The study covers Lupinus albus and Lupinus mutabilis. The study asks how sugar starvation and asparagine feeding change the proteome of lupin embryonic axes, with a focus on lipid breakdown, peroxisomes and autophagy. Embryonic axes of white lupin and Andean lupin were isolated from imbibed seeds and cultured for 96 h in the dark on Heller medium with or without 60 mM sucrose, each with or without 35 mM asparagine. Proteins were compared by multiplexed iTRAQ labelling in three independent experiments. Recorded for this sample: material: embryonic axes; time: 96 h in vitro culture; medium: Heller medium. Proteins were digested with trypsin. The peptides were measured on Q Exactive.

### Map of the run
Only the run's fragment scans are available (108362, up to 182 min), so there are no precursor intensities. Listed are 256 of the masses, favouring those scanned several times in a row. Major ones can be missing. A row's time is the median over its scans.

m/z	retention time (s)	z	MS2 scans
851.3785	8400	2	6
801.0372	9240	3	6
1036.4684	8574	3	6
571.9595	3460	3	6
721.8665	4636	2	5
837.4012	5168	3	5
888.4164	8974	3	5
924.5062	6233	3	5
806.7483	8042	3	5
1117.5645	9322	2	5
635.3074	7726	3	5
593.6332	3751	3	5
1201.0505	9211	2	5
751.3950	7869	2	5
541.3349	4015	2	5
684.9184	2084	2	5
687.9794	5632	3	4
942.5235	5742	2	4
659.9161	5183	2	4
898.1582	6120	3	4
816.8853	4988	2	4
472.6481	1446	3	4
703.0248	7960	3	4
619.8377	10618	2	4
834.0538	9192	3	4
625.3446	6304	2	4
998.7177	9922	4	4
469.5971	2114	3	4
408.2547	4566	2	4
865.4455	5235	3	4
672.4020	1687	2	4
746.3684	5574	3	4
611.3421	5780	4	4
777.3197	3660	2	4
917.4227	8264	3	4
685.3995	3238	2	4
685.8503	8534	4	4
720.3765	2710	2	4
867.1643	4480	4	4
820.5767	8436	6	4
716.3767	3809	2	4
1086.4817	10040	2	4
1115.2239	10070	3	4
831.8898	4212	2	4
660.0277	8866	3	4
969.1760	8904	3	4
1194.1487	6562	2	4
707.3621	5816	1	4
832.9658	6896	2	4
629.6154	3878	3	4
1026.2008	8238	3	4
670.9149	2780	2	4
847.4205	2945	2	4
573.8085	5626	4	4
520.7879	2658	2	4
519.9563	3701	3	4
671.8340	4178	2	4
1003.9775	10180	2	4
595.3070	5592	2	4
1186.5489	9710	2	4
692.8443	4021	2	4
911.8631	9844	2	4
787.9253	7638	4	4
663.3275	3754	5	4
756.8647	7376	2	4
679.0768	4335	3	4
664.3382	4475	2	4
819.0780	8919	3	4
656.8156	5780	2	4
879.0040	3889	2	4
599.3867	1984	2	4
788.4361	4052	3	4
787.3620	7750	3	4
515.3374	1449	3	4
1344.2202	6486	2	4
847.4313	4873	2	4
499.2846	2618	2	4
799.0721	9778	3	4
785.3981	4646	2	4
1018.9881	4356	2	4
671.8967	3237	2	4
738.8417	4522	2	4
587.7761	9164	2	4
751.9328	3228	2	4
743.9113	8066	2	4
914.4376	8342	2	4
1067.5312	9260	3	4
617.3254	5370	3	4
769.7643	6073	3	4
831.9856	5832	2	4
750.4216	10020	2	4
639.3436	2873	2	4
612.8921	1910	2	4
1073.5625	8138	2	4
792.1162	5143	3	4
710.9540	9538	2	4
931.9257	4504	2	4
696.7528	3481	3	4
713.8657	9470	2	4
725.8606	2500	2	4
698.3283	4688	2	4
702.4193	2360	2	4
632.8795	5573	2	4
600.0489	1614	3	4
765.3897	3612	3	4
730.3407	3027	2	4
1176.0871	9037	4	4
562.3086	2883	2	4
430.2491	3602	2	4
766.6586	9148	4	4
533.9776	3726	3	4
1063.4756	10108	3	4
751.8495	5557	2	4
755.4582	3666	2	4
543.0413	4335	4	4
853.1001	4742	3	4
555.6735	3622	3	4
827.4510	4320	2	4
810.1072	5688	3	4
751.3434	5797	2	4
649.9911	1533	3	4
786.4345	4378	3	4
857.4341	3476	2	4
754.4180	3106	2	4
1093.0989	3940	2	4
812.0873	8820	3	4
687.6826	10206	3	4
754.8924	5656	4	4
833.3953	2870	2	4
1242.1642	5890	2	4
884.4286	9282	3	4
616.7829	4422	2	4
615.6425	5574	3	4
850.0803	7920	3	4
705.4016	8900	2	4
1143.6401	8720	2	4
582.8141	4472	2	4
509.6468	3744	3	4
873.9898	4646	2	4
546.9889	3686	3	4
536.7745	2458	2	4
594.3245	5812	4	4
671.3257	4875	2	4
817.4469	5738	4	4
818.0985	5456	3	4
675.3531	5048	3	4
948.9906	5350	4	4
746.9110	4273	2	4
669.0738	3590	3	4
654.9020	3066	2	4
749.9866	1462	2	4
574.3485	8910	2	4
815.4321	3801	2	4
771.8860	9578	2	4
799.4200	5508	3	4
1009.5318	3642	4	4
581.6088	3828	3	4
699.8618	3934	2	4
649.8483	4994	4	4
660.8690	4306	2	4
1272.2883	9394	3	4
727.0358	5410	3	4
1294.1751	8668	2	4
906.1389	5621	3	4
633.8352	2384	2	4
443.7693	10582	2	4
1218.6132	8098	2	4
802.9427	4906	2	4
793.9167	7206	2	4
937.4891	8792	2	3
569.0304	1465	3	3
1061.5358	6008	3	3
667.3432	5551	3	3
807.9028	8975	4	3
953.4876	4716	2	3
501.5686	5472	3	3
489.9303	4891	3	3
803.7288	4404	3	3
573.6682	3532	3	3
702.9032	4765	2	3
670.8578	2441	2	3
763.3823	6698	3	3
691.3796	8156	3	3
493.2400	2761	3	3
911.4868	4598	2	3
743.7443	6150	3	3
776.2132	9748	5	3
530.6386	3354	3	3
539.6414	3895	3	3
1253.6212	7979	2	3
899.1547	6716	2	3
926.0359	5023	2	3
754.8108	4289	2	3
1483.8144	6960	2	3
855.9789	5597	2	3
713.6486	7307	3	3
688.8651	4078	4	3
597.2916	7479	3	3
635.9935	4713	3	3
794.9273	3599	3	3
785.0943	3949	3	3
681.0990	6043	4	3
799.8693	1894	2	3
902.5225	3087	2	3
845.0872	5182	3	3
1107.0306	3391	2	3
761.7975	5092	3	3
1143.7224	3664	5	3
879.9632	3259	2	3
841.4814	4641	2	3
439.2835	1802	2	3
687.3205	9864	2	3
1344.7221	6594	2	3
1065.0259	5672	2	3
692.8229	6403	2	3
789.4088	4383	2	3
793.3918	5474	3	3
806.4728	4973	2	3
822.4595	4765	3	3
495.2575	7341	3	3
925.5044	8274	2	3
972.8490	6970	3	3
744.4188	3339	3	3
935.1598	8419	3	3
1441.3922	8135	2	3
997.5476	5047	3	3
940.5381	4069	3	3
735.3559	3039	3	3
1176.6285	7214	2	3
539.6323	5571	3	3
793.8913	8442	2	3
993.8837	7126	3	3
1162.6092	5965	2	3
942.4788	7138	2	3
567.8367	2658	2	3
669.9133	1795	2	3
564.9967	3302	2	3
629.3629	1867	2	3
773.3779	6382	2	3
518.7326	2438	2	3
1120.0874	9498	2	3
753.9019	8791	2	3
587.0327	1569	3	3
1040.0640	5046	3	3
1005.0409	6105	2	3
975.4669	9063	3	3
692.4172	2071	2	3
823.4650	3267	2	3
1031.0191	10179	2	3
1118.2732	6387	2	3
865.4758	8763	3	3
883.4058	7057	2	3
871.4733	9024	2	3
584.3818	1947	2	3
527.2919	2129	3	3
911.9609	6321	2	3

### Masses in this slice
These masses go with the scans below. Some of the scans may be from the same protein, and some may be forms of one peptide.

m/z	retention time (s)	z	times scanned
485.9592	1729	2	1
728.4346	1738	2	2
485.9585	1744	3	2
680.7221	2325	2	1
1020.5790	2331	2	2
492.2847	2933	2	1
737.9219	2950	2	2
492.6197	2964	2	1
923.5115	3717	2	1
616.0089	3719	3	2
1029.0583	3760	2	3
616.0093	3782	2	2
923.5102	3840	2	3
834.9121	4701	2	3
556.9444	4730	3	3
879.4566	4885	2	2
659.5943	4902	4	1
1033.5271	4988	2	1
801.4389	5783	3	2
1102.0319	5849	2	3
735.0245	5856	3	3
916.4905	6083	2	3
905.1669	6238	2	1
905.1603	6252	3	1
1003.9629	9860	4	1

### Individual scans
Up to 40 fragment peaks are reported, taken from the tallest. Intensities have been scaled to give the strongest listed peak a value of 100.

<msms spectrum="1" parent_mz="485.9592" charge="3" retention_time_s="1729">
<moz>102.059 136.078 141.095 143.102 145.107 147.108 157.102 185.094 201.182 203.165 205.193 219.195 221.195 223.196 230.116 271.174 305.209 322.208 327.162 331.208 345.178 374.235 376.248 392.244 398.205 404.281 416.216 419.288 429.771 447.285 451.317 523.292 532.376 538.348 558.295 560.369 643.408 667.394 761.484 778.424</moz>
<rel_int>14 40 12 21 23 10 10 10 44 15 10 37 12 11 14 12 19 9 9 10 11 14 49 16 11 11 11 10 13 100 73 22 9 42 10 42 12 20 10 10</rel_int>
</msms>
Possible peptides:
1. [iTRAQ8plex]-AAITQESK[iTRAQ8plex] | near certain
Explained peaks: b2 at 447.285, y1 at 451.317, b1 at 376.248, y2 at 538.348, b3 at 560.369, y3 at 667.394, cleaved tag at 305.209, b4-H2O at 643.408, a2 at 419.288, y4-NH3 at 778.424, a3 at 532.376

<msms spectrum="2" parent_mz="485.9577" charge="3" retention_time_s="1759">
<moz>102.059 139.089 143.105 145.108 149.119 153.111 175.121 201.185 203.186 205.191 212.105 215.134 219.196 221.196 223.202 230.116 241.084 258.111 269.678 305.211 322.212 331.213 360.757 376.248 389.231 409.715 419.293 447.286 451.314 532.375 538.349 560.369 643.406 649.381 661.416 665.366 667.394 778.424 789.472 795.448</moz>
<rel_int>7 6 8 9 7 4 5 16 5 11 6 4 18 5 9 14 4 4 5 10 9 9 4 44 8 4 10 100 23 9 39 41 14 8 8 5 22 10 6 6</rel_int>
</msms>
Same precursor as scan 1. Shared peaks include that scan's b1, b2, b3, y1, y2 and y3.
Possible peptides:
1. [iTRAQ8plex]-AAITQESK[iTRAQ8plex] | near certain
Explained peaks: b2 at 447.286, b1 at 376.248, b3 at 560.369, y2 at 538.349, y1 at 451.314, y3 at 667.394, b4-H2O at 643.406, y4-NH3 at 778.424, a2 at 419.293, cleaved tag at 305.211, a3 at 532.375, b4 at 661.416, y3-H2O at 649.381, y4 at 795.448, b5 at 789.472, y2(2+) at 269.678

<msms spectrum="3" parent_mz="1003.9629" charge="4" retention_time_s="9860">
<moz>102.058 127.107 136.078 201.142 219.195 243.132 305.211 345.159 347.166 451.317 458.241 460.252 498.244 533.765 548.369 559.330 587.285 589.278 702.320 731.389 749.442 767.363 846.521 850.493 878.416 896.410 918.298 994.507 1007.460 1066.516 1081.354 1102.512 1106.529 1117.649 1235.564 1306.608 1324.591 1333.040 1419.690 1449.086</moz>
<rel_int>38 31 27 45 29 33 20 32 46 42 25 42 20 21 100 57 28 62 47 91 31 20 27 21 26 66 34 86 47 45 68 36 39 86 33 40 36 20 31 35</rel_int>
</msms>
Possible peptides: unknown

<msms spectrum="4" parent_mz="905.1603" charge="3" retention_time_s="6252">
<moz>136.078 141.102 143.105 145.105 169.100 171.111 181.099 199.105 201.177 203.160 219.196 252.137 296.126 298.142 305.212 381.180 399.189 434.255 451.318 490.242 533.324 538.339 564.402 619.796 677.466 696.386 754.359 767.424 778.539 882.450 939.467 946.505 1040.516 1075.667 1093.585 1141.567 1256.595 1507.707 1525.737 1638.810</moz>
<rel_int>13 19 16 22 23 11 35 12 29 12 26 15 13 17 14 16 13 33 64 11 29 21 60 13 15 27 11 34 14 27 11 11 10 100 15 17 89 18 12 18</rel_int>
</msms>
Possible peptides:
1. [iTRAQ8plex]-EVYAN[Deamidated]GTTDPTALPAETILK[iTRAQ8plex] | near certain
Explained peaks: y7 at 1075.667, b9 at 1256.595, y1 at 451.318, y2 at 564.402, b4 at 767.424, b1 at 434.255, b2 at 533.324, b5 at 882.450, b3 at 696.386, y7(2+) at 538.339, b13 at 1638.810, b8 at 1141.567, internal-PAE at 298.142, y4 at 778.539, cleaved tag at 305.212, internal-PAET at 399.189, b12 at 1525.737, b6 at 939.467, b7 at 1040.516

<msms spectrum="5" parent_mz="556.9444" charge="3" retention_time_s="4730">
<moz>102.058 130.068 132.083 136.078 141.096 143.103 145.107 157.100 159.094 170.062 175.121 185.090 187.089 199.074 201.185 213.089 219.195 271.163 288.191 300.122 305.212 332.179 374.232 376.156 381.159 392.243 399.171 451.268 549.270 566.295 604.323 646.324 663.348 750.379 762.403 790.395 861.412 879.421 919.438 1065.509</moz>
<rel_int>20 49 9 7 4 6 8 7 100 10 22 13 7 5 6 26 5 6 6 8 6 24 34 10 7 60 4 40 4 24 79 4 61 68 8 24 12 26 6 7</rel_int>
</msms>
Possible peptides:
1. [iTRAQ8plex]-SPDWESPDYLR | near certain
Explained peaks: imm. W at 159.094, b3 at 604.323, y6 at 750.379, y5 at 663.348, b1 at 392.243, y3 at 451.268, y7 at 879.421, internal-PD at 213.089, y4 at 566.295, y5(2+) at 332.179, b4 at 790.395, y1 at 175.121, y7-H2O at 861.412, internal-SPD at 300.122, y8 at 1065.509, imm. Y at 136.078, cleaved tag at 305.212, b5 at 919.438, internal-PDW at 399.171, y4-NH3 at 549.270, y5-NH3 at 646.324

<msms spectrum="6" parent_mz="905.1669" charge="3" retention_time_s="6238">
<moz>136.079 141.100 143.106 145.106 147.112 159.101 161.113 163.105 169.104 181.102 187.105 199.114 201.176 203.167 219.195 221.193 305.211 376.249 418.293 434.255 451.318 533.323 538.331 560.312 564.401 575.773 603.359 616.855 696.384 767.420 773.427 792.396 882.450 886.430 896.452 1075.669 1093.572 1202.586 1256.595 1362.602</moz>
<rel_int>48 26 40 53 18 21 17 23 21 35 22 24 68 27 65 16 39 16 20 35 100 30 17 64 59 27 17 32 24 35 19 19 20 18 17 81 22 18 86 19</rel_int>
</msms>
Same precursor as scan 4 and at about the same time. Recurring here: scan 4's b3, b4, b5, b9, y1, y2, y7 and y7(2+).
Possible peptides:
1. [iTRAQ8plex]-EVYAN[Deamidated]GTTDPTALPAETILK[iTRAQ8plex] | very likely
Explained peaks: y1 at 451.318, b9 at 1256.595, y7 at 1075.669, y2 at 564.401, cleaved tag at 305.211, b4 at 767.420, b1 at 434.255, b2 at 533.323, b3 at 696.384, b5 at 882.450, y7(2+) at 538.331

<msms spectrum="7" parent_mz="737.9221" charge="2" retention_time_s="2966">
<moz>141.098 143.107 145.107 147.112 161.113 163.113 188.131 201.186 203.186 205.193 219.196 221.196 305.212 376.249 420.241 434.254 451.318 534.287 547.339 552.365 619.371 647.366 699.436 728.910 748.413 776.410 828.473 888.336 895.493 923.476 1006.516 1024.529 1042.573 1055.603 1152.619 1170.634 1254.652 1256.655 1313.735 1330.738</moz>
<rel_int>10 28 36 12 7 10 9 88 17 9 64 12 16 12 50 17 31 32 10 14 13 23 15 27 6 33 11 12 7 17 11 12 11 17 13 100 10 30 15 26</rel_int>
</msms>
Possible peptides:
1. [iTRAQ8plex]-DNLEFTK[iTRAQ8plex] | near certain
Explained peaks: b1 at 420.241, b4 at 776.410, b2 at 534.287, y1 at 451.318, precursor-H2O(2+) at 728.910, b3 at 647.366, b5 at 923.476, y6 at 1055.603, cleaved tag at 305.212, y3 at 699.436, y2 at 552.365, a3 at 619.371, b6 at 1024.529, y4 at 828.473, b6-H2O at 1006.516, a4 at 748.413

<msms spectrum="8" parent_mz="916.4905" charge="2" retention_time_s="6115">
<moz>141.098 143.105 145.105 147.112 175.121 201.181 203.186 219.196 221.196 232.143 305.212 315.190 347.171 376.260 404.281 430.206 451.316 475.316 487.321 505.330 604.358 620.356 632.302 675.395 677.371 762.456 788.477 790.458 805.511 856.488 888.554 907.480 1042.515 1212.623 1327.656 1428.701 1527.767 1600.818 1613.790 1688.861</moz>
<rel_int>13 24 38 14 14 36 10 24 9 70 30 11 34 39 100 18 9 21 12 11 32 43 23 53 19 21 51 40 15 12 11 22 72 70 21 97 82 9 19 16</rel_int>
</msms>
Possible peptides:
1. [iTRAQ8plex]-VTDGLPLAEGLDDGR | near certain
Explained peaks: b1 at 404.281, y14 at 1428.701, y10 at 1042.515, y12 at 1212.623, y2 at 232.143, b3 at 620.356, b5 at 790.458, y3 at 347.171, cleaved tag at 305.212, y6 at 632.302, precursor-H2O(2+) at 907.480, y13 at 1327.656, b4 at 677.371, y1 at 175.121, b2-H2O at 487.321, b2 at 505.330, b13 at 1600.818

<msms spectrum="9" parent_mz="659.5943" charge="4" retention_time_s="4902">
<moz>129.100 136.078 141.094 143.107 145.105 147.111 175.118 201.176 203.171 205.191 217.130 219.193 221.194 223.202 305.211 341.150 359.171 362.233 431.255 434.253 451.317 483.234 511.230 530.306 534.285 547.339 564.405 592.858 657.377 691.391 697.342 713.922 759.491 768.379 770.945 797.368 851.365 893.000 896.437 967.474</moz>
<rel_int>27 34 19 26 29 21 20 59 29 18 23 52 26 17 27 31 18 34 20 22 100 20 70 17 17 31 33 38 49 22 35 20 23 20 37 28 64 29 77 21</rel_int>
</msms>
Possible peptides:
1. [iTRAQ8plex]-GC[Methylthio]PQDPFNLEGDEK[iTRAQ8plex]K[iTRAQ8plex] | near certain
Explained peaks: y1 at 451.317, b2 at 511.230, b5 at 851.365, y6(2+) at 657.377, y5(2+) at 592.858, y8(2+) at 770.945, b1 at 362.233, y10(2+) at 893.000, cleaved tag at 305.211, y7(2+) at 713.922, a2 at 483.234, internal-PFN at 359.171

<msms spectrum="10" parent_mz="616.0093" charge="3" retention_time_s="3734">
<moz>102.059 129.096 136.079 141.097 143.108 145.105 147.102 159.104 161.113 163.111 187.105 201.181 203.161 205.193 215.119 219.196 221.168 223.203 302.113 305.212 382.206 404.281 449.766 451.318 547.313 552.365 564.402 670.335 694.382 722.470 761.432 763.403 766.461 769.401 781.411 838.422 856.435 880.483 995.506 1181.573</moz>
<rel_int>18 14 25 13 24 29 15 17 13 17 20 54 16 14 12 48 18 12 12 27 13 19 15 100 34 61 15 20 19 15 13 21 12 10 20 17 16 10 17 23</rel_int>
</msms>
Possible peptides:
1. [iTRAQ8plex]-GGQFSVDEGITK[iTRAQ8plex] | near certain
Explained peaks: y1 at 451.318, y2 at 552.365, b3 at 547.313, cleaved tag at 305.212, b9 at 1181.573, b5-H2O at 763.403, b5 at 781.411, b4 at 694.382, b7 at 995.506, y4 at 722.470, b6 at 880.483

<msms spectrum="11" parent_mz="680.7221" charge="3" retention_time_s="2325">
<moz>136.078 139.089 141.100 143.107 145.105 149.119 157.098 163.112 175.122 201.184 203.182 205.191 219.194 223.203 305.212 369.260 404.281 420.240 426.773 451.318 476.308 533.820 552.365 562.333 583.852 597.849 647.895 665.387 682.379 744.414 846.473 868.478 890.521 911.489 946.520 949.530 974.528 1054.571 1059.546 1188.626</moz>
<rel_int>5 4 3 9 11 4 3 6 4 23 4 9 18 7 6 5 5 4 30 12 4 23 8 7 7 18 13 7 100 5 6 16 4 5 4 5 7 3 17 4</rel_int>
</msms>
Possible peptides:
1. [iTRAQ8plex]-K[iTRAQ8plex]DVDGAYMTK[iTRAQ8plex] | near certain
Explained peaks: b2(2+) at 426.773, b4(2+) at 533.820, b6(2+) at 597.849, y1 at 451.318, y2 at 552.365, b5(2+) at 562.333, y6 at 974.528, cleaved tag at 305.212, y4 at 846.473, imm. Y at 136.078, b1(2+) at 369.260, b3(2+) at 476.308, y8 at 1188.626

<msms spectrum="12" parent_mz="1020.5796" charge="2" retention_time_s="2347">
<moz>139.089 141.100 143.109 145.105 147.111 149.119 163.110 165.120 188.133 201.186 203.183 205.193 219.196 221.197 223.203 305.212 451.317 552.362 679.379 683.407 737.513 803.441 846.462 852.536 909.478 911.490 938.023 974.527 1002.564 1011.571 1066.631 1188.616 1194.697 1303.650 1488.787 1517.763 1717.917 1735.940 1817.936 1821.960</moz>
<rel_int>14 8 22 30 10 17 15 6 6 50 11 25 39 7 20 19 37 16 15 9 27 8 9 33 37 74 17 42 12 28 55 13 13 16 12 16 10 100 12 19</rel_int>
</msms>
The same neutral mass as scan 11, at another charge and at about the same time. Recurring here: scan 11's y1, y2, y4, y6 and y8.
Possible peptides:
1. [iTRAQ8plex]-K[iTRAQ8plex]DVDGAYMTK[iTRAQ8plex] | near certain
Explained peaks: b4 at 1066.631, y6 at 974.527, y1 at 451.317, b2 at 852.536, precursor-H2O(2+) at 1011.571, b1 at 737.513, cleaved tag at 305.212, y2 at 552.362, y9 at 1303.650, b7(2+) at 679.379, y8 at 1188.616, b6 at 1194.697, b8 at 1488.787, y4 at 846.462, y3 at 683.407

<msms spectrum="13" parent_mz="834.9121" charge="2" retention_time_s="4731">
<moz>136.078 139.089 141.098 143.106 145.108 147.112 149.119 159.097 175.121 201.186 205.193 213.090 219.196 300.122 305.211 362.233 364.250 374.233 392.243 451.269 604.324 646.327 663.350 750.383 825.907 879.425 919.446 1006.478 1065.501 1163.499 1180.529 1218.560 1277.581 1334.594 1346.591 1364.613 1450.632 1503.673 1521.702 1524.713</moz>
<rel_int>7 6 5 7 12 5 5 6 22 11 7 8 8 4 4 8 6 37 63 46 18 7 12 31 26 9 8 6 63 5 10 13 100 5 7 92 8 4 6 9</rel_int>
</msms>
Same neutral mass as scan 5, at another charge and at about the same time. Shared peaks include that scan's b3, b5, y1, y3, y5, y6, y7 and y8.
Possible peptides:
1. [iTRAQ8plex]-SPDWESPDYLR | near certain
Explained peaks: y10 at 1277.581, b1 at 392.243, y8 at 1065.501, y3 at 451.269, y6 at 750.383, precursor-H2O(2+) at 825.907, y1 at 175.121, b3 at 604.324, b8 at 1218.560, y5 at 663.350, y9 at 1180.529, y7 at 879.425, b5 at 919.446, imm. Y at 136.078, y5-NH3 at 646.327, a1 at 364.250, b6 at 1006.478, y9-NH3 at 1163.499, internal-SPD at 300.122, cleaved tag at 305.211

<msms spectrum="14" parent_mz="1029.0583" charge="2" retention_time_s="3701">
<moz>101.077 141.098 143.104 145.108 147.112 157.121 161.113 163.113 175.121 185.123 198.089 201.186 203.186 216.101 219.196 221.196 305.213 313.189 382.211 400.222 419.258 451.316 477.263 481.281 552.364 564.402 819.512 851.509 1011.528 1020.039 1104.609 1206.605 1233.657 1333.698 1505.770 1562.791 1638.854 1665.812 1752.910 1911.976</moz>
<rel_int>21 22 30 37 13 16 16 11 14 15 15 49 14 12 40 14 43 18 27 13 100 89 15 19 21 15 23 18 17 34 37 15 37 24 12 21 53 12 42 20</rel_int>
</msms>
Relative to scan 10, the neutral mass is about 211.10 Da heavier. Shared peaks include scan 10's y1 and y2. Moved by the same mass: scan 10's b7 to 1206.605 (b9 here).
Possible peptides:
1. [iTRAQ8plex]-NPGGQFSVDEGITK[iTRAQ8plex] | toss-up
Explained peaks: b1 at 419.258, y1 at 451.316, y13 at 1638.854, cleaved tag at 305.213, precursor-H2O(2+) at 1020.039, y2 at 552.364, y5 at 851.509, b9 at 1206.605, b12 at 1505.770

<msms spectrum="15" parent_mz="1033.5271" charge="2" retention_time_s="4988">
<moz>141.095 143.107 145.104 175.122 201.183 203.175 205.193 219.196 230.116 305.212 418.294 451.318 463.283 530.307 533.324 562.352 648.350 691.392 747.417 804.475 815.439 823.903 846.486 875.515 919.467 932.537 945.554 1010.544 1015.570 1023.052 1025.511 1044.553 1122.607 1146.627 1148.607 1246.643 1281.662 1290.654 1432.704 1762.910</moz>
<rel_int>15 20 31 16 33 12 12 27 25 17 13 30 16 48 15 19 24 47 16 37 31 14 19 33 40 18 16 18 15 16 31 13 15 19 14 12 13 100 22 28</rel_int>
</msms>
Possible peptides:
1. [iTRAQ8plex]-LN[Deamidated]DELYEVHQIMTR | long shot
Explained peaks: b3 at 648.350, cleaved tag at 305.212, y1 at 175.122, b2 at 533.324, b8 at 1281.662, b1 at 418.294

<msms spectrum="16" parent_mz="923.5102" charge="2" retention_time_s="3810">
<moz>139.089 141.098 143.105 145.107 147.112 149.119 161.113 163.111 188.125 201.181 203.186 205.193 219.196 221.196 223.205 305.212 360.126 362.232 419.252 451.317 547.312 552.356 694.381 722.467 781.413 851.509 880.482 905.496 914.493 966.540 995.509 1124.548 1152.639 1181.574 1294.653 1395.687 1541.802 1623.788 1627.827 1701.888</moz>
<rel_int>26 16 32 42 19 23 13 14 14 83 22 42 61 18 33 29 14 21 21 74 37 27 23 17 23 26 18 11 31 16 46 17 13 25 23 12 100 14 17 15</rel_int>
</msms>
The same neutral mass as scan 10, at another charge. The peaks in common include scan 10's b3, b4, b5, b6, b7, b9, y1 and y4.
Possible peptides:
1. [iTRAQ8plex]-GGQFSVDEGITK[iTRAQ8plex] | near certain
Explained peaks: y1 at 451.317, b7 at 995.509, b3 at 547.312, precursor-H2O(2+) at 914.493, cleaved tag at 305.212, y5 at 851.509, b9 at 1181.574, b10 at 1294.653, b4 at 694.381, b5 at 781.413, b2 at 419.252, b1 at 362.232, b6 at 880.482, b8 at 1124.548, y4 at 722.467, y6 at 966.540, y8 at 1152.639, b11 at 1395.687

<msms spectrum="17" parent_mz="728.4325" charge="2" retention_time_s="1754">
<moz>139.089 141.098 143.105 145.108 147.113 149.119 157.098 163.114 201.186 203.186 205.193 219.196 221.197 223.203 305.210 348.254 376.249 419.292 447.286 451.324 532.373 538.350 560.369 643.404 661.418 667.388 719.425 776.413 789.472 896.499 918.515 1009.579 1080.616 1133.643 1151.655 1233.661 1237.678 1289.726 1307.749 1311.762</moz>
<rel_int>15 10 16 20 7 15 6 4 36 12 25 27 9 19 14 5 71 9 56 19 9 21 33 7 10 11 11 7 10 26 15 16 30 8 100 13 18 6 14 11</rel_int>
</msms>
Same neutral mass as scan 2, at another charge and at about the same time. The peaks in common include scan 2's b1, b2, b3, b4, b5, y1, y2 and y3.
Possible peptides:
1. [iTRAQ8plex]-AAITQESK[iTRAQ8plex] | near certain
Explained peaks: b1 at 376.249, b2 at 447.286, b3 at 560.369, y7 at 1080.616, y5 at 896.499, y2 at 538.350, y1 at 451.324, y6 at 1009.579, b6 at 918.515, cleaved tag at 305.210, precursor-H2O(2+) at 719.425, y3 at 667.388, b4 at 661.418, b5 at 789.472, a3 at 532.373, a2 at 419.292, b4-H2O at 643.404, a1 at 348.254

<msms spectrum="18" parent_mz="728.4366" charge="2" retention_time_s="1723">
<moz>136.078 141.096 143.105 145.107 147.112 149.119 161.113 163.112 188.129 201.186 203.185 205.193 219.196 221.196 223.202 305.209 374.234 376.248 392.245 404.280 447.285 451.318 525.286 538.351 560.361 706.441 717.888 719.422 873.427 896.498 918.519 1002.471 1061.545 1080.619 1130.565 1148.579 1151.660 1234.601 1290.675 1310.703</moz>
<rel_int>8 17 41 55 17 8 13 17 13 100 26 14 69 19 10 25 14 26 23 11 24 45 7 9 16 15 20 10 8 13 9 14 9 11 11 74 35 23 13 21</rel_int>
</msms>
Same neutral mass as scan 1, at another charge and at about the same time. The peaks in common include scan 1's b1, b2, y1 and y2.
Possible peptides:
1. [iTRAQ8plex]-AAITQESK[iTRAQ8plex] | near certain
Explained peaks: y1 at 451.318, b1 at 376.248, b2 at 447.285, y5 at 896.498, y7 at 1080.619, precursor-H2O(2+) at 719.422, y2 at 538.351, b6 at 918.519

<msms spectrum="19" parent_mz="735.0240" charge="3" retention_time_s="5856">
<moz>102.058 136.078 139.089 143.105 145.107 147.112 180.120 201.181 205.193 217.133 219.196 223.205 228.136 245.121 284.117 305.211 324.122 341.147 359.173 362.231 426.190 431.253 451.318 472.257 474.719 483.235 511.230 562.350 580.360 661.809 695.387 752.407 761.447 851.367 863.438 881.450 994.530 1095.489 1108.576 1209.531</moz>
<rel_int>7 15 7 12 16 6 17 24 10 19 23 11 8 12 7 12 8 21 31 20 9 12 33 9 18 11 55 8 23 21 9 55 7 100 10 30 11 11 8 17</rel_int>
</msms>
Compared with scan 9, the neutral mass is about 432.30 Da lighter. The peaks in common include scan 9's b1, b2, b5 and y1.
Possible peptides:
1. [iTRAQ8plex]-GC[Methylthio]PQDPFNLEGDEK[iTRAQ8plex] | near certain
Explained peaks: b5 at 851.367, b2 at 511.230, y4 at 752.407, y1 at 451.318, internal-PFN at 359.173, y5 at 881.450, y2 at 580.360, internal-PQD at 341.147, b1 at 362.231, b8 at 1209.531, cleaved tag at 305.211, a2 at 483.235, b7 at 1095.489, y6 at 994.530, y5-H2O at 863.438, y3 at 695.387, internal-PFNL at 472.257, y2-H2O at 562.350, y7 at 1108.576

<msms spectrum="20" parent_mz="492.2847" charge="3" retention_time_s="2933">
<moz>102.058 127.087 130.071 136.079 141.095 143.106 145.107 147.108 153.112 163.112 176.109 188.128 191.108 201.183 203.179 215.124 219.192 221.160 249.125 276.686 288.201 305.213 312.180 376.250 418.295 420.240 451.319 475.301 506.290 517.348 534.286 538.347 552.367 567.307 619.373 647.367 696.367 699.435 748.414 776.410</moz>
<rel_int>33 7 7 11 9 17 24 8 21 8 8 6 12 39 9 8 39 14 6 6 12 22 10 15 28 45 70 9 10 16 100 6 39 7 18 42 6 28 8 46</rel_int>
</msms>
Same neutral mass as scan 7, at another charge. Shared peaks include that scan's b1, b2, b3, b4, y1, y2 and y3.
Possible peptides:
1. [iTRAQ8plex]-DNLEFTK[iTRAQ8plex] | near certain
Explained peaks: b2 at 534.286, y1 at 451.319, b4 at 776.410, b1 at 420.240, b3 at 647.367, y2 at 552.367, y3 at 699.435, cleaved tag at 305.213, a3 at 619.373, a2 at 506.290, a4 at 748.414, internal-FT at 249.125, y2(2+) at 276.686

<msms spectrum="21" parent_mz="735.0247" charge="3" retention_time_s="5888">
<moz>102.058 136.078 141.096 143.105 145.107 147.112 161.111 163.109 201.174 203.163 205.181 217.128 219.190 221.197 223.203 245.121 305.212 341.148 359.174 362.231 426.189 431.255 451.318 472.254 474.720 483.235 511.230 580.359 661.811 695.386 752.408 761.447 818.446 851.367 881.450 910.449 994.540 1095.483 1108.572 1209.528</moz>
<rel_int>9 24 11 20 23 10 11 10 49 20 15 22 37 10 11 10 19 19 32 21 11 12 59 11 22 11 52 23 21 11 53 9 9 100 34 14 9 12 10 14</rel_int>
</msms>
Same precursor as scan 19. Shared peaks include scan 19's b8, y1, y2, y3, y4, y5, y6 and y7.
Possible peptides:
1. [iTRAQ8plex]-GC[Methylthio]PQDPFNLEGDEK[iTRAQ8plex] | near certain
Explained peaks: b5 at 851.367, y1 at 451.318, y4 at 752.408, b2 at 511.230, y5 at 881.450, y2 at 580.359, b1 at 362.231, internal-PQD at 341.148, cleaved tag at 305.212, b8 at 1209.528, b7 at 1095.483, a2 at 483.235, y3 at 695.386, internal-PFNL at 472.254, y7 at 1108.572, y6 at 994.540

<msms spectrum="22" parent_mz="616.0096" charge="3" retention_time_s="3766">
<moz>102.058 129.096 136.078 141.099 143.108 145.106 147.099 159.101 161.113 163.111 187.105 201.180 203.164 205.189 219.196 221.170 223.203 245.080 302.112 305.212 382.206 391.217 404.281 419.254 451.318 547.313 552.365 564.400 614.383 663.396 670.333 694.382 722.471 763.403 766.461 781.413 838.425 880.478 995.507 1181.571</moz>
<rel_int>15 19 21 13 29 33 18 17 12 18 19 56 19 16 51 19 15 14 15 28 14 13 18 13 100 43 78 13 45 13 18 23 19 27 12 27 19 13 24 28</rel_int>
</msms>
The same precursor as scan 10. Recurring here: that scan's b4, b5, b6, b7, b9, y1, y2 and y4.
Possible peptides:
1. [iTRAQ8plex]-GGQFSVDEGITK[iTRAQ8plex] | near certain
Explained peaks: y1 at 451.318, y2 at 552.365, b3 at 547.313, b9 at 1181.571, cleaved tag at 305.212, b5-H2O at 763.403, b5 at 781.413, b7 at 995.507, b4 at 694.382, y4 at 722.471, b2 at 419.254, b6 at 880.478

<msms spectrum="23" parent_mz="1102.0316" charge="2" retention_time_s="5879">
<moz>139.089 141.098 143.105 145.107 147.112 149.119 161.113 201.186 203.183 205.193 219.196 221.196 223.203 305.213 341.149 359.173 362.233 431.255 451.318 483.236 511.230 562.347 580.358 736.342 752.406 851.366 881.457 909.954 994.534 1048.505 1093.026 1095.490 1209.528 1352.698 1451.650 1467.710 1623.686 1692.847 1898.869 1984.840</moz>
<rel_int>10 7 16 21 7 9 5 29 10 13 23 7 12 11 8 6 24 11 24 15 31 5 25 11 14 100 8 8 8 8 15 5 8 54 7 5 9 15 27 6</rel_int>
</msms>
Same neutral mass as scan 19, in a different charge state and at about the same time. Shared peaks include that scan's b5, b7, b8, y1, y2, y4, y5 and y6.
Possible peptides:
1. [iTRAQ8plex]-GC[Methylthio]PQDPFNLEGDEK[iTRAQ8plex] | near certain
Explained peaks: b5 at 851.366, y9 at 1352.698, b2 at 511.230, y2 at 580.358, y1 at 451.318, b1 at 362.233, a2 at 483.236, precursor-H2O(2+) at 1093.026, y12 at 1692.847, y4 at 752.406, b4 at 736.342, cleaved tag at 305.213, b12 at 1623.686, y5 at 881.457, y6 at 994.534, b8 at 1209.528, b10 at 1451.650, internal-PFN at 359.173, b7 at 1095.490, y2-H2O at 562.347, y10 at 1467.710

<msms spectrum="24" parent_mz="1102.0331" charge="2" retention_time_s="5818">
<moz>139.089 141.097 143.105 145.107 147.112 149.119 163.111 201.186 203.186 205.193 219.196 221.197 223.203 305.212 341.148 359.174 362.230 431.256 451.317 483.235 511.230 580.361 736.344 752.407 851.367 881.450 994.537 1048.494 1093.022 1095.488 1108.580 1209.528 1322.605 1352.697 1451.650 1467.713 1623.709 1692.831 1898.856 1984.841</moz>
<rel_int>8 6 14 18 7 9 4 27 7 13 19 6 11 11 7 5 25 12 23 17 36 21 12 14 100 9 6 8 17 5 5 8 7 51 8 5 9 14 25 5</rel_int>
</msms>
The same neutral mass as scan 21, at another charge. The peaks in common include that scan's b7, b8, y1, y2, y4, y5, y6 and y7.
Possible peptides:
1. [iTRAQ8plex]-GC[Methylthio]PQDPFNLEGDEK[iTRAQ8plex] | near certain
Explained peaks: b5 at 851.367, y9 at 1352.697, b2 at 511.230, b1 at 362.230, y1 at 451.317, y2 at 580.361, a2 at 483.235, precursor-H2O(2+) at 1093.022, y4 at 752.407, y12 at 1692.831, b4 at 736.344, cleaved tag at 305.212, y5 at 881.450, b12 at 1623.709, b8 at 1209.528, b10 at 1451.650, b9 at 1322.605, y6 at 994.537, y7 at 1108.580, b7 at 1095.488, y10 at 1467.713

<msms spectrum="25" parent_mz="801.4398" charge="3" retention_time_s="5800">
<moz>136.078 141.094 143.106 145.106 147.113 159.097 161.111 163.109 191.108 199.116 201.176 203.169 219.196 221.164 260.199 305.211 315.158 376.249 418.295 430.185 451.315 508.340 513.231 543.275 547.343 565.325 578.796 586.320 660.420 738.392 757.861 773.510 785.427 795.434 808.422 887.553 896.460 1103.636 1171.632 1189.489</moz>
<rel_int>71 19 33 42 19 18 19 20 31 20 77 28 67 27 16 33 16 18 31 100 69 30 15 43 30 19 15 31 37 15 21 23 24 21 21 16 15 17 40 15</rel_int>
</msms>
Possible peptides:
1. [iTRAQ8plex]-LELLNSEQPEK[iTRAQ8plex]HDEL | near certain
Explained peaks: y7 at 1171.632, b3 at 660.420, cleaved tag at 305.211, b1 at 418.295, y7(2+) at 586.320, b2 at 547.343, b4 at 773.510, precursor-H2O(3+) at 795.434, b7 at 1103.636, b5 at 887.553, y4 at 513.231

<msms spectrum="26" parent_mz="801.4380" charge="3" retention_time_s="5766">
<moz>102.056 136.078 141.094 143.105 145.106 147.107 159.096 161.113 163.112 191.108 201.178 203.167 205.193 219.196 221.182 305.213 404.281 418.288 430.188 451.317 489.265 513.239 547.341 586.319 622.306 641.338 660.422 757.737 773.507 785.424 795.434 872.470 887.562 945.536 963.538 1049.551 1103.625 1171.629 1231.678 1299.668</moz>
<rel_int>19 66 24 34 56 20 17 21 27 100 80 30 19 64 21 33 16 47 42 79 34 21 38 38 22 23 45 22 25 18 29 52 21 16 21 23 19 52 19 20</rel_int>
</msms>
The same precursor as scan 25. Recurring here: scan 25's b2, b3, b4, b5, b7, y4, y7 and y7(2+).
Possible peptides:
1. [iTRAQ8plex]-LELLNSEQPEK[iTRAQ8plex]HDEL | near certain
Explained peaks: y7 at 1171.629, b3 at 660.422, b2 at 547.341, y7(2+) at 586.319, cleaved tag at 305.213, precursor-H2O(3+) at 795.434, b4 at 773.507, y8-H2O(2+) at 641.338, y4 at 513.239, b5 at 887.562, y8 at 1299.668, imm. E at 102.056, b8 at 1231.678, b7 at 1103.625, y5 at 945.536

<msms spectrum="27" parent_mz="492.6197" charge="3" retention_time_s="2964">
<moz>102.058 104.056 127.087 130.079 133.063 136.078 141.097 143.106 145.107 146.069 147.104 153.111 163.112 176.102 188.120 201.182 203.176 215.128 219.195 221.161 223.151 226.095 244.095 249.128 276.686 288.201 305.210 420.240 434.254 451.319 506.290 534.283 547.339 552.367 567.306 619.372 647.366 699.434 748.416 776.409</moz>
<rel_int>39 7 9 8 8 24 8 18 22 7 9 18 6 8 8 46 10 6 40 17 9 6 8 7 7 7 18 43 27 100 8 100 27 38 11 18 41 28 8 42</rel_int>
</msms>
Possible peptides:
1. [iTRAQ8plex]-DNLEFTK[iTRAQ8plex] isolated at M+1 | near certain
Explained peaks: b2 at 534.283, y1 at 451.319, b1 at 420.240, b4 at 776.409, b3 at 647.366, y2 at 552.367, y3 at 699.434, cleaved tag at 305.210, a3 at 619.372, a2 at 506.290, a4 at 748.416, y2(2+) at 276.686

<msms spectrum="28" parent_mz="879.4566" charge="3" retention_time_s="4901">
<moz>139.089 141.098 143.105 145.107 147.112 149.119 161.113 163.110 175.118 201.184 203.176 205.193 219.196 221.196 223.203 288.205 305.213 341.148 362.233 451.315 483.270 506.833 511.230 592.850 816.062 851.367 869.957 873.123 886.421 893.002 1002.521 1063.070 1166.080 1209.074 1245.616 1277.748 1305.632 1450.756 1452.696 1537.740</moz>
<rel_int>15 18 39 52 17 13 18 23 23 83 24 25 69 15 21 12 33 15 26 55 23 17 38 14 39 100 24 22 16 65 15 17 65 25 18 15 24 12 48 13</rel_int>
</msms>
Possible peptides:
1. [iTRAQ8plex]-GC[Methylthio]PQDPFNLEGDEK[iTRAQ8plex]K[iTRAQ8plex] isolated at M+1 | very likely
Explained peaks: b5 at 851.367, y10(2+) at 893.002, y1 at 451.315, b2 at 511.230, cleaved tag at 305.213, b1 at 362.233, precursor-H2O(3+) at 873.123, y13(2+) at 1063.070, y3(2+) at 506.833

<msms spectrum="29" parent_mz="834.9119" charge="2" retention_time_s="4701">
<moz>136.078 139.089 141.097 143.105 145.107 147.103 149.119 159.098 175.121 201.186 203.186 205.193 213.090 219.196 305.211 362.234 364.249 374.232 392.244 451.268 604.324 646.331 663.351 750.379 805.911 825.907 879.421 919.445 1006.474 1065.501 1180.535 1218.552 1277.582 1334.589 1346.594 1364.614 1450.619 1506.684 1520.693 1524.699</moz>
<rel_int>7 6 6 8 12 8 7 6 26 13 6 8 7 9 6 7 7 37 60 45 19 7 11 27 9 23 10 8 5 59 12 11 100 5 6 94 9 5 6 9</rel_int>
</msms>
Same precursor as scan 13. The peaks in common include scan 13's y1, y3, y5, y6, y7, y8, y9 and y10.
Possible peptides:
1. [iTRAQ8plex]-SPDWESPDYLR | near certain
Explained peaks: y10 at 1277.582, b1 at 392.244, y8 at 1065.501, y3 at 451.268, y6 at 750.379, y1 at 175.121, precursor-H2O(2+) at 825.907, b3 at 604.324, y9 at 1180.535, b8 at 1218.552, y5 at 663.351, y7 at 879.421, b5 at 919.445, imm. Y at 136.078, y5-NH3 at 646.331, a1 at 364.249, cleaved tag at 305.211, b6 at 1006.474

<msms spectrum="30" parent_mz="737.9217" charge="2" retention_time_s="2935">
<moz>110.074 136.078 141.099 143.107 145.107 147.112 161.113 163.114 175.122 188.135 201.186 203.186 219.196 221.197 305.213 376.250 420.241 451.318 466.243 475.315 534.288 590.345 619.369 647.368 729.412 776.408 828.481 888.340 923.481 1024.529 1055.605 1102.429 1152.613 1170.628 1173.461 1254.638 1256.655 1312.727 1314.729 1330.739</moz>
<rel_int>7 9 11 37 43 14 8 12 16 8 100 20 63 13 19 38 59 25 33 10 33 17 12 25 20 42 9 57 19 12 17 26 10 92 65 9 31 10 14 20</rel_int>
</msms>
The same precursor as scan 7. Shared peaks include scan 7's b2, b3, b4, b5, b6, y1, y4 and y6.
Possible peptides:
1. [iTRAQ8plex]-DNLEFTK[iTRAQ8plex] | near certain
Explained peaks: b1 at 420.241, b4 at 776.408, b2 at 534.288, b3 at 647.368, y1 at 451.318, precursor-NH3(2+) at 729.412, cleaved tag at 305.213, b5 at 923.481, y6 at 1055.605, a3 at 619.369, b6 at 1024.529, y4 at 828.481

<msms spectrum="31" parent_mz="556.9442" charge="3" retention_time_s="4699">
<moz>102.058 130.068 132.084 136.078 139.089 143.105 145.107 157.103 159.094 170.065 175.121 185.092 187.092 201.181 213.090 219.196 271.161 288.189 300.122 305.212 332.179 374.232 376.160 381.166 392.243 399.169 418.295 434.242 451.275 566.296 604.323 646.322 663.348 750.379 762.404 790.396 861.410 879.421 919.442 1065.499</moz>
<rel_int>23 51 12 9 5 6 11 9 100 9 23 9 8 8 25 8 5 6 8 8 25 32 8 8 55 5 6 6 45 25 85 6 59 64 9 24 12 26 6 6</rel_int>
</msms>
The same precursor as scan 5. Shared peaks include scan 5's y1, y3, y4, y5, y5(2+), y6, y7 and y8.
Possible peptides:
1. [iTRAQ8plex]-SPDWESPDYLR | near certain
Explained peaks: imm. W at 159.094, b3 at 604.323, y6 at 750.379, y5 at 663.348, b1 at 392.243, y3 at 451.275, y7 at 879.421, y5(2+) at 332.179, y4 at 566.296, b4 at 790.396, y1 at 175.121, y7-H2O at 861.410, internal-SP at 185.092, imm. Y at 136.078, cleaved tag at 305.212, internal-SPD at 300.122, y8 at 1065.499, y5-NH3 at 646.322, b5 at 919.442, y3-NH3 at 434.242, internal-PDW at 399.169

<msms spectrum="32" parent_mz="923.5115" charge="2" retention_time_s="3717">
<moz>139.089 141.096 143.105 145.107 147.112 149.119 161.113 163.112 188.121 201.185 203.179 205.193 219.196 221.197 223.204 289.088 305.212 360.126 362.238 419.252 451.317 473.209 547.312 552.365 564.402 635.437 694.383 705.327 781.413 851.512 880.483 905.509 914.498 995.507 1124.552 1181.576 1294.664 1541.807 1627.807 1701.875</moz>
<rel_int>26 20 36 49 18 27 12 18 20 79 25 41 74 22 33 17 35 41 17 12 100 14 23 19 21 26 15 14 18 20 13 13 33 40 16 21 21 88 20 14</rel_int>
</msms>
Same neutral mass as scan 22, at another charge. Recurring here: scan 22's b3, b4, b5, b6, b7, b9, y1 and y2.
Possible peptides:
1. [iTRAQ8plex]-GGQFSVDEGITK[iTRAQ8plex] | near certain
Explained peaks: y1 at 451.317, b7 at 995.507, cleaved tag at 305.212, precursor-H2O(2+) at 914.498, b3 at 547.312, b10 at 1294.664, b9 at 1181.576, y5 at 851.512, y2 at 552.365, b5 at 781.413, b1 at 362.238, b8 at 1124.552, b4 at 694.383, b6 at 880.483, b2 at 419.252

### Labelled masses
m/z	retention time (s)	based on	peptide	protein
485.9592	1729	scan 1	[iTRAQ8plex]-AAITQESK[iTRAQ8plex]	Putative glycoside hydrolase family 18, catalytic domain, glycoside hydrolase superfamily (A0A6A4PJN2)
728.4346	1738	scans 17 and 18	[iTRAQ8plex]-AAITQESK[iTRAQ8plex]	Putative glycoside hydrolase family 18, catalytic domain, glycoside hydrolase superfamily (A0A6A4PJN2)
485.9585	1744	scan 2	[iTRAQ8plex]-AAITQESK[iTRAQ8plex]	Putative glycoside hydrolase family 18, catalytic domain, glycoside hydrolase superfamily (A0A6A4PJN2)
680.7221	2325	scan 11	[iTRAQ8plex]-K[iTRAQ8plex]DVDGAYMTK[iTRAQ8plex]	KRT1 of Homo sapiens (or a close relative), a contaminant
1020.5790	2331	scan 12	[iTRAQ8plex]-K[iTRAQ8plex]DVDGAYMTK[iTRAQ8plex]	KRT1 of Homo sapiens (or a close relative), a contaminant
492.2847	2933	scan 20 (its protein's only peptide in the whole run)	[iTRAQ8plex]-DNLEFTK[iTRAQ8plex]	Leucine aminopeptidase (A0A6A4N4R7) (rests on one peptide)
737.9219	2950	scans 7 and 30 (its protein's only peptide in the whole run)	[iTRAQ8plex]-DNLEFTK[iTRAQ8plex]	Leucine aminopeptidase (A0A6A4N4R7) (rests on one peptide)
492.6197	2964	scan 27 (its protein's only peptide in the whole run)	[iTRAQ8plex]-DNLEFTK[iTRAQ8plex] isolated at M+1	Leucine aminopeptidase (A0A6A4N4R7) (rests on one peptide)
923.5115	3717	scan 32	[iTRAQ8plex]-GGQFSVDEGITK[iTRAQ8plex]	Putative glycoside hydrolase family 18, catalytic domain, glycoside hydrolase superfamily (A0A6A4PJN2)
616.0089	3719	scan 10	[iTRAQ8plex]-GGQFSVDEGITK[iTRAQ8plex]	Putative glycoside hydrolase family 18, catalytic domain, glycoside hydrolase superfamily (A0A6A4PJN2)
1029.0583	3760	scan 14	[iTRAQ8plex]-NPGGQFSVDEGITK[iTRAQ8plex] (uncertain)	Putative glycoside hydrolase family 18, catalytic domain, glycoside hydrolase superfamily (A0A6A4PJN2), if the peptide is right
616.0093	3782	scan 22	[iTRAQ8plex]-GGQFSVDEGITK[iTRAQ8plex]	Putative glycoside hydrolase family 18, catalytic domain, glycoside hydrolase superfamily (A0A6A4PJN2)
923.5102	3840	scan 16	[iTRAQ8plex]-GGQFSVDEGITK[iTRAQ8plex]	Putative glycoside hydrolase family 18, catalytic domain, glycoside hydrolase superfamily (A0A6A4PJN2)
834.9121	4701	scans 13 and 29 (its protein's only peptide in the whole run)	[iTRAQ8plex]-SPDWESPDYLR	Putative enoyl-[acyl-carrier-protein] reductase (NADH) (A0A6A5N4D3) (rests on one peptide)
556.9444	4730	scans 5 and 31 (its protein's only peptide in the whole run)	[iTRAQ8plex]-SPDWESPDYLR	Putative enoyl-[acyl-carrier-protein] reductase (NADH) (A0A6A5N4D3) (rests on one peptide)
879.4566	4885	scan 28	[iTRAQ8plex]-GC[Methylthio]PQDPFNLEGDEK[iTRAQ8plex]K[iTRAQ8plex] isolated at M+1	Putative peptidase S28 (A0A6A4PZF8)
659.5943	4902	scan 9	[iTRAQ8plex]-GC[Methylthio]PQDPFNLEGDEK[iTRAQ8plex]K[iTRAQ8plex]	Putative peptidase S28 (A0A6A4PZF8)
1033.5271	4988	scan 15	[iTRAQ8plex]-LN[Deamidated]DELYEVHQIMTR (only a guess)	Putative Longin-like domain-containing protein (A0A6A4QLY8), if the peptide is right
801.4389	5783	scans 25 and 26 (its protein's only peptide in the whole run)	[iTRAQ8plex]-LELLNSEQPEK[iTRAQ8plex]HDEL	Glucosidase 2 subunit beta (A0AAV1WW26) (rests on one peptide)
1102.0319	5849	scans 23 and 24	[iTRAQ8plex]-GC[Methylthio]PQDPFNLEGDEK[iTRAQ8plex]	Putative peptidase S28 (A0A6A4PZF8)
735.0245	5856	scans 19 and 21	[iTRAQ8plex]-GC[Methylthio]PQDPFNLEGDEK[iTRAQ8plex]	Putative peptidase S28 (A0A6A4PZF8)
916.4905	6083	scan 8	[iTRAQ8plex]-VTDGLPLAEGLDDGR	Putative Longin-like domain-containing protein (A0A6A4QLY8)
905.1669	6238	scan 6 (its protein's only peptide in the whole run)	[iTRAQ8plex]-EVYAN[Deamidated]GTTDPTALPAETILK[iTRAQ8plex]	Putative hydrolase (A0A6A4NRT9) (rests on one peptide)
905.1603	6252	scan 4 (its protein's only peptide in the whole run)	[iTRAQ8plex]-EVYAN[Deamidated]GTTDPTALPAETILK[iTRAQ8plex]	Putative hydrolase (A0A6A4NRT9) (rests on one peptide)
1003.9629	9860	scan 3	unknown	-

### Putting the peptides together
- Scans 1, 2, 10, 16, 17, 18, 22 and 32: 2 peptides of Putative glycoside hydrolase family 18, catalytic domain, glycoside hydrolase superfamily (Lalb_Chr13g0301101, A0A6A4PJN2, Lupinus albus). These scans cover residues 157-164 and 228-239 of its 378 residues. Scan 14 may belong here too.
- Scans 9, 19, 21, 23, 24 and 28: 2 peptides of Putative peptidase S28 (Lalb_Chr09g0321911, A0A6A4PZF8, Lupinus albus). These scans cover residues 86-100 of its 133 residues.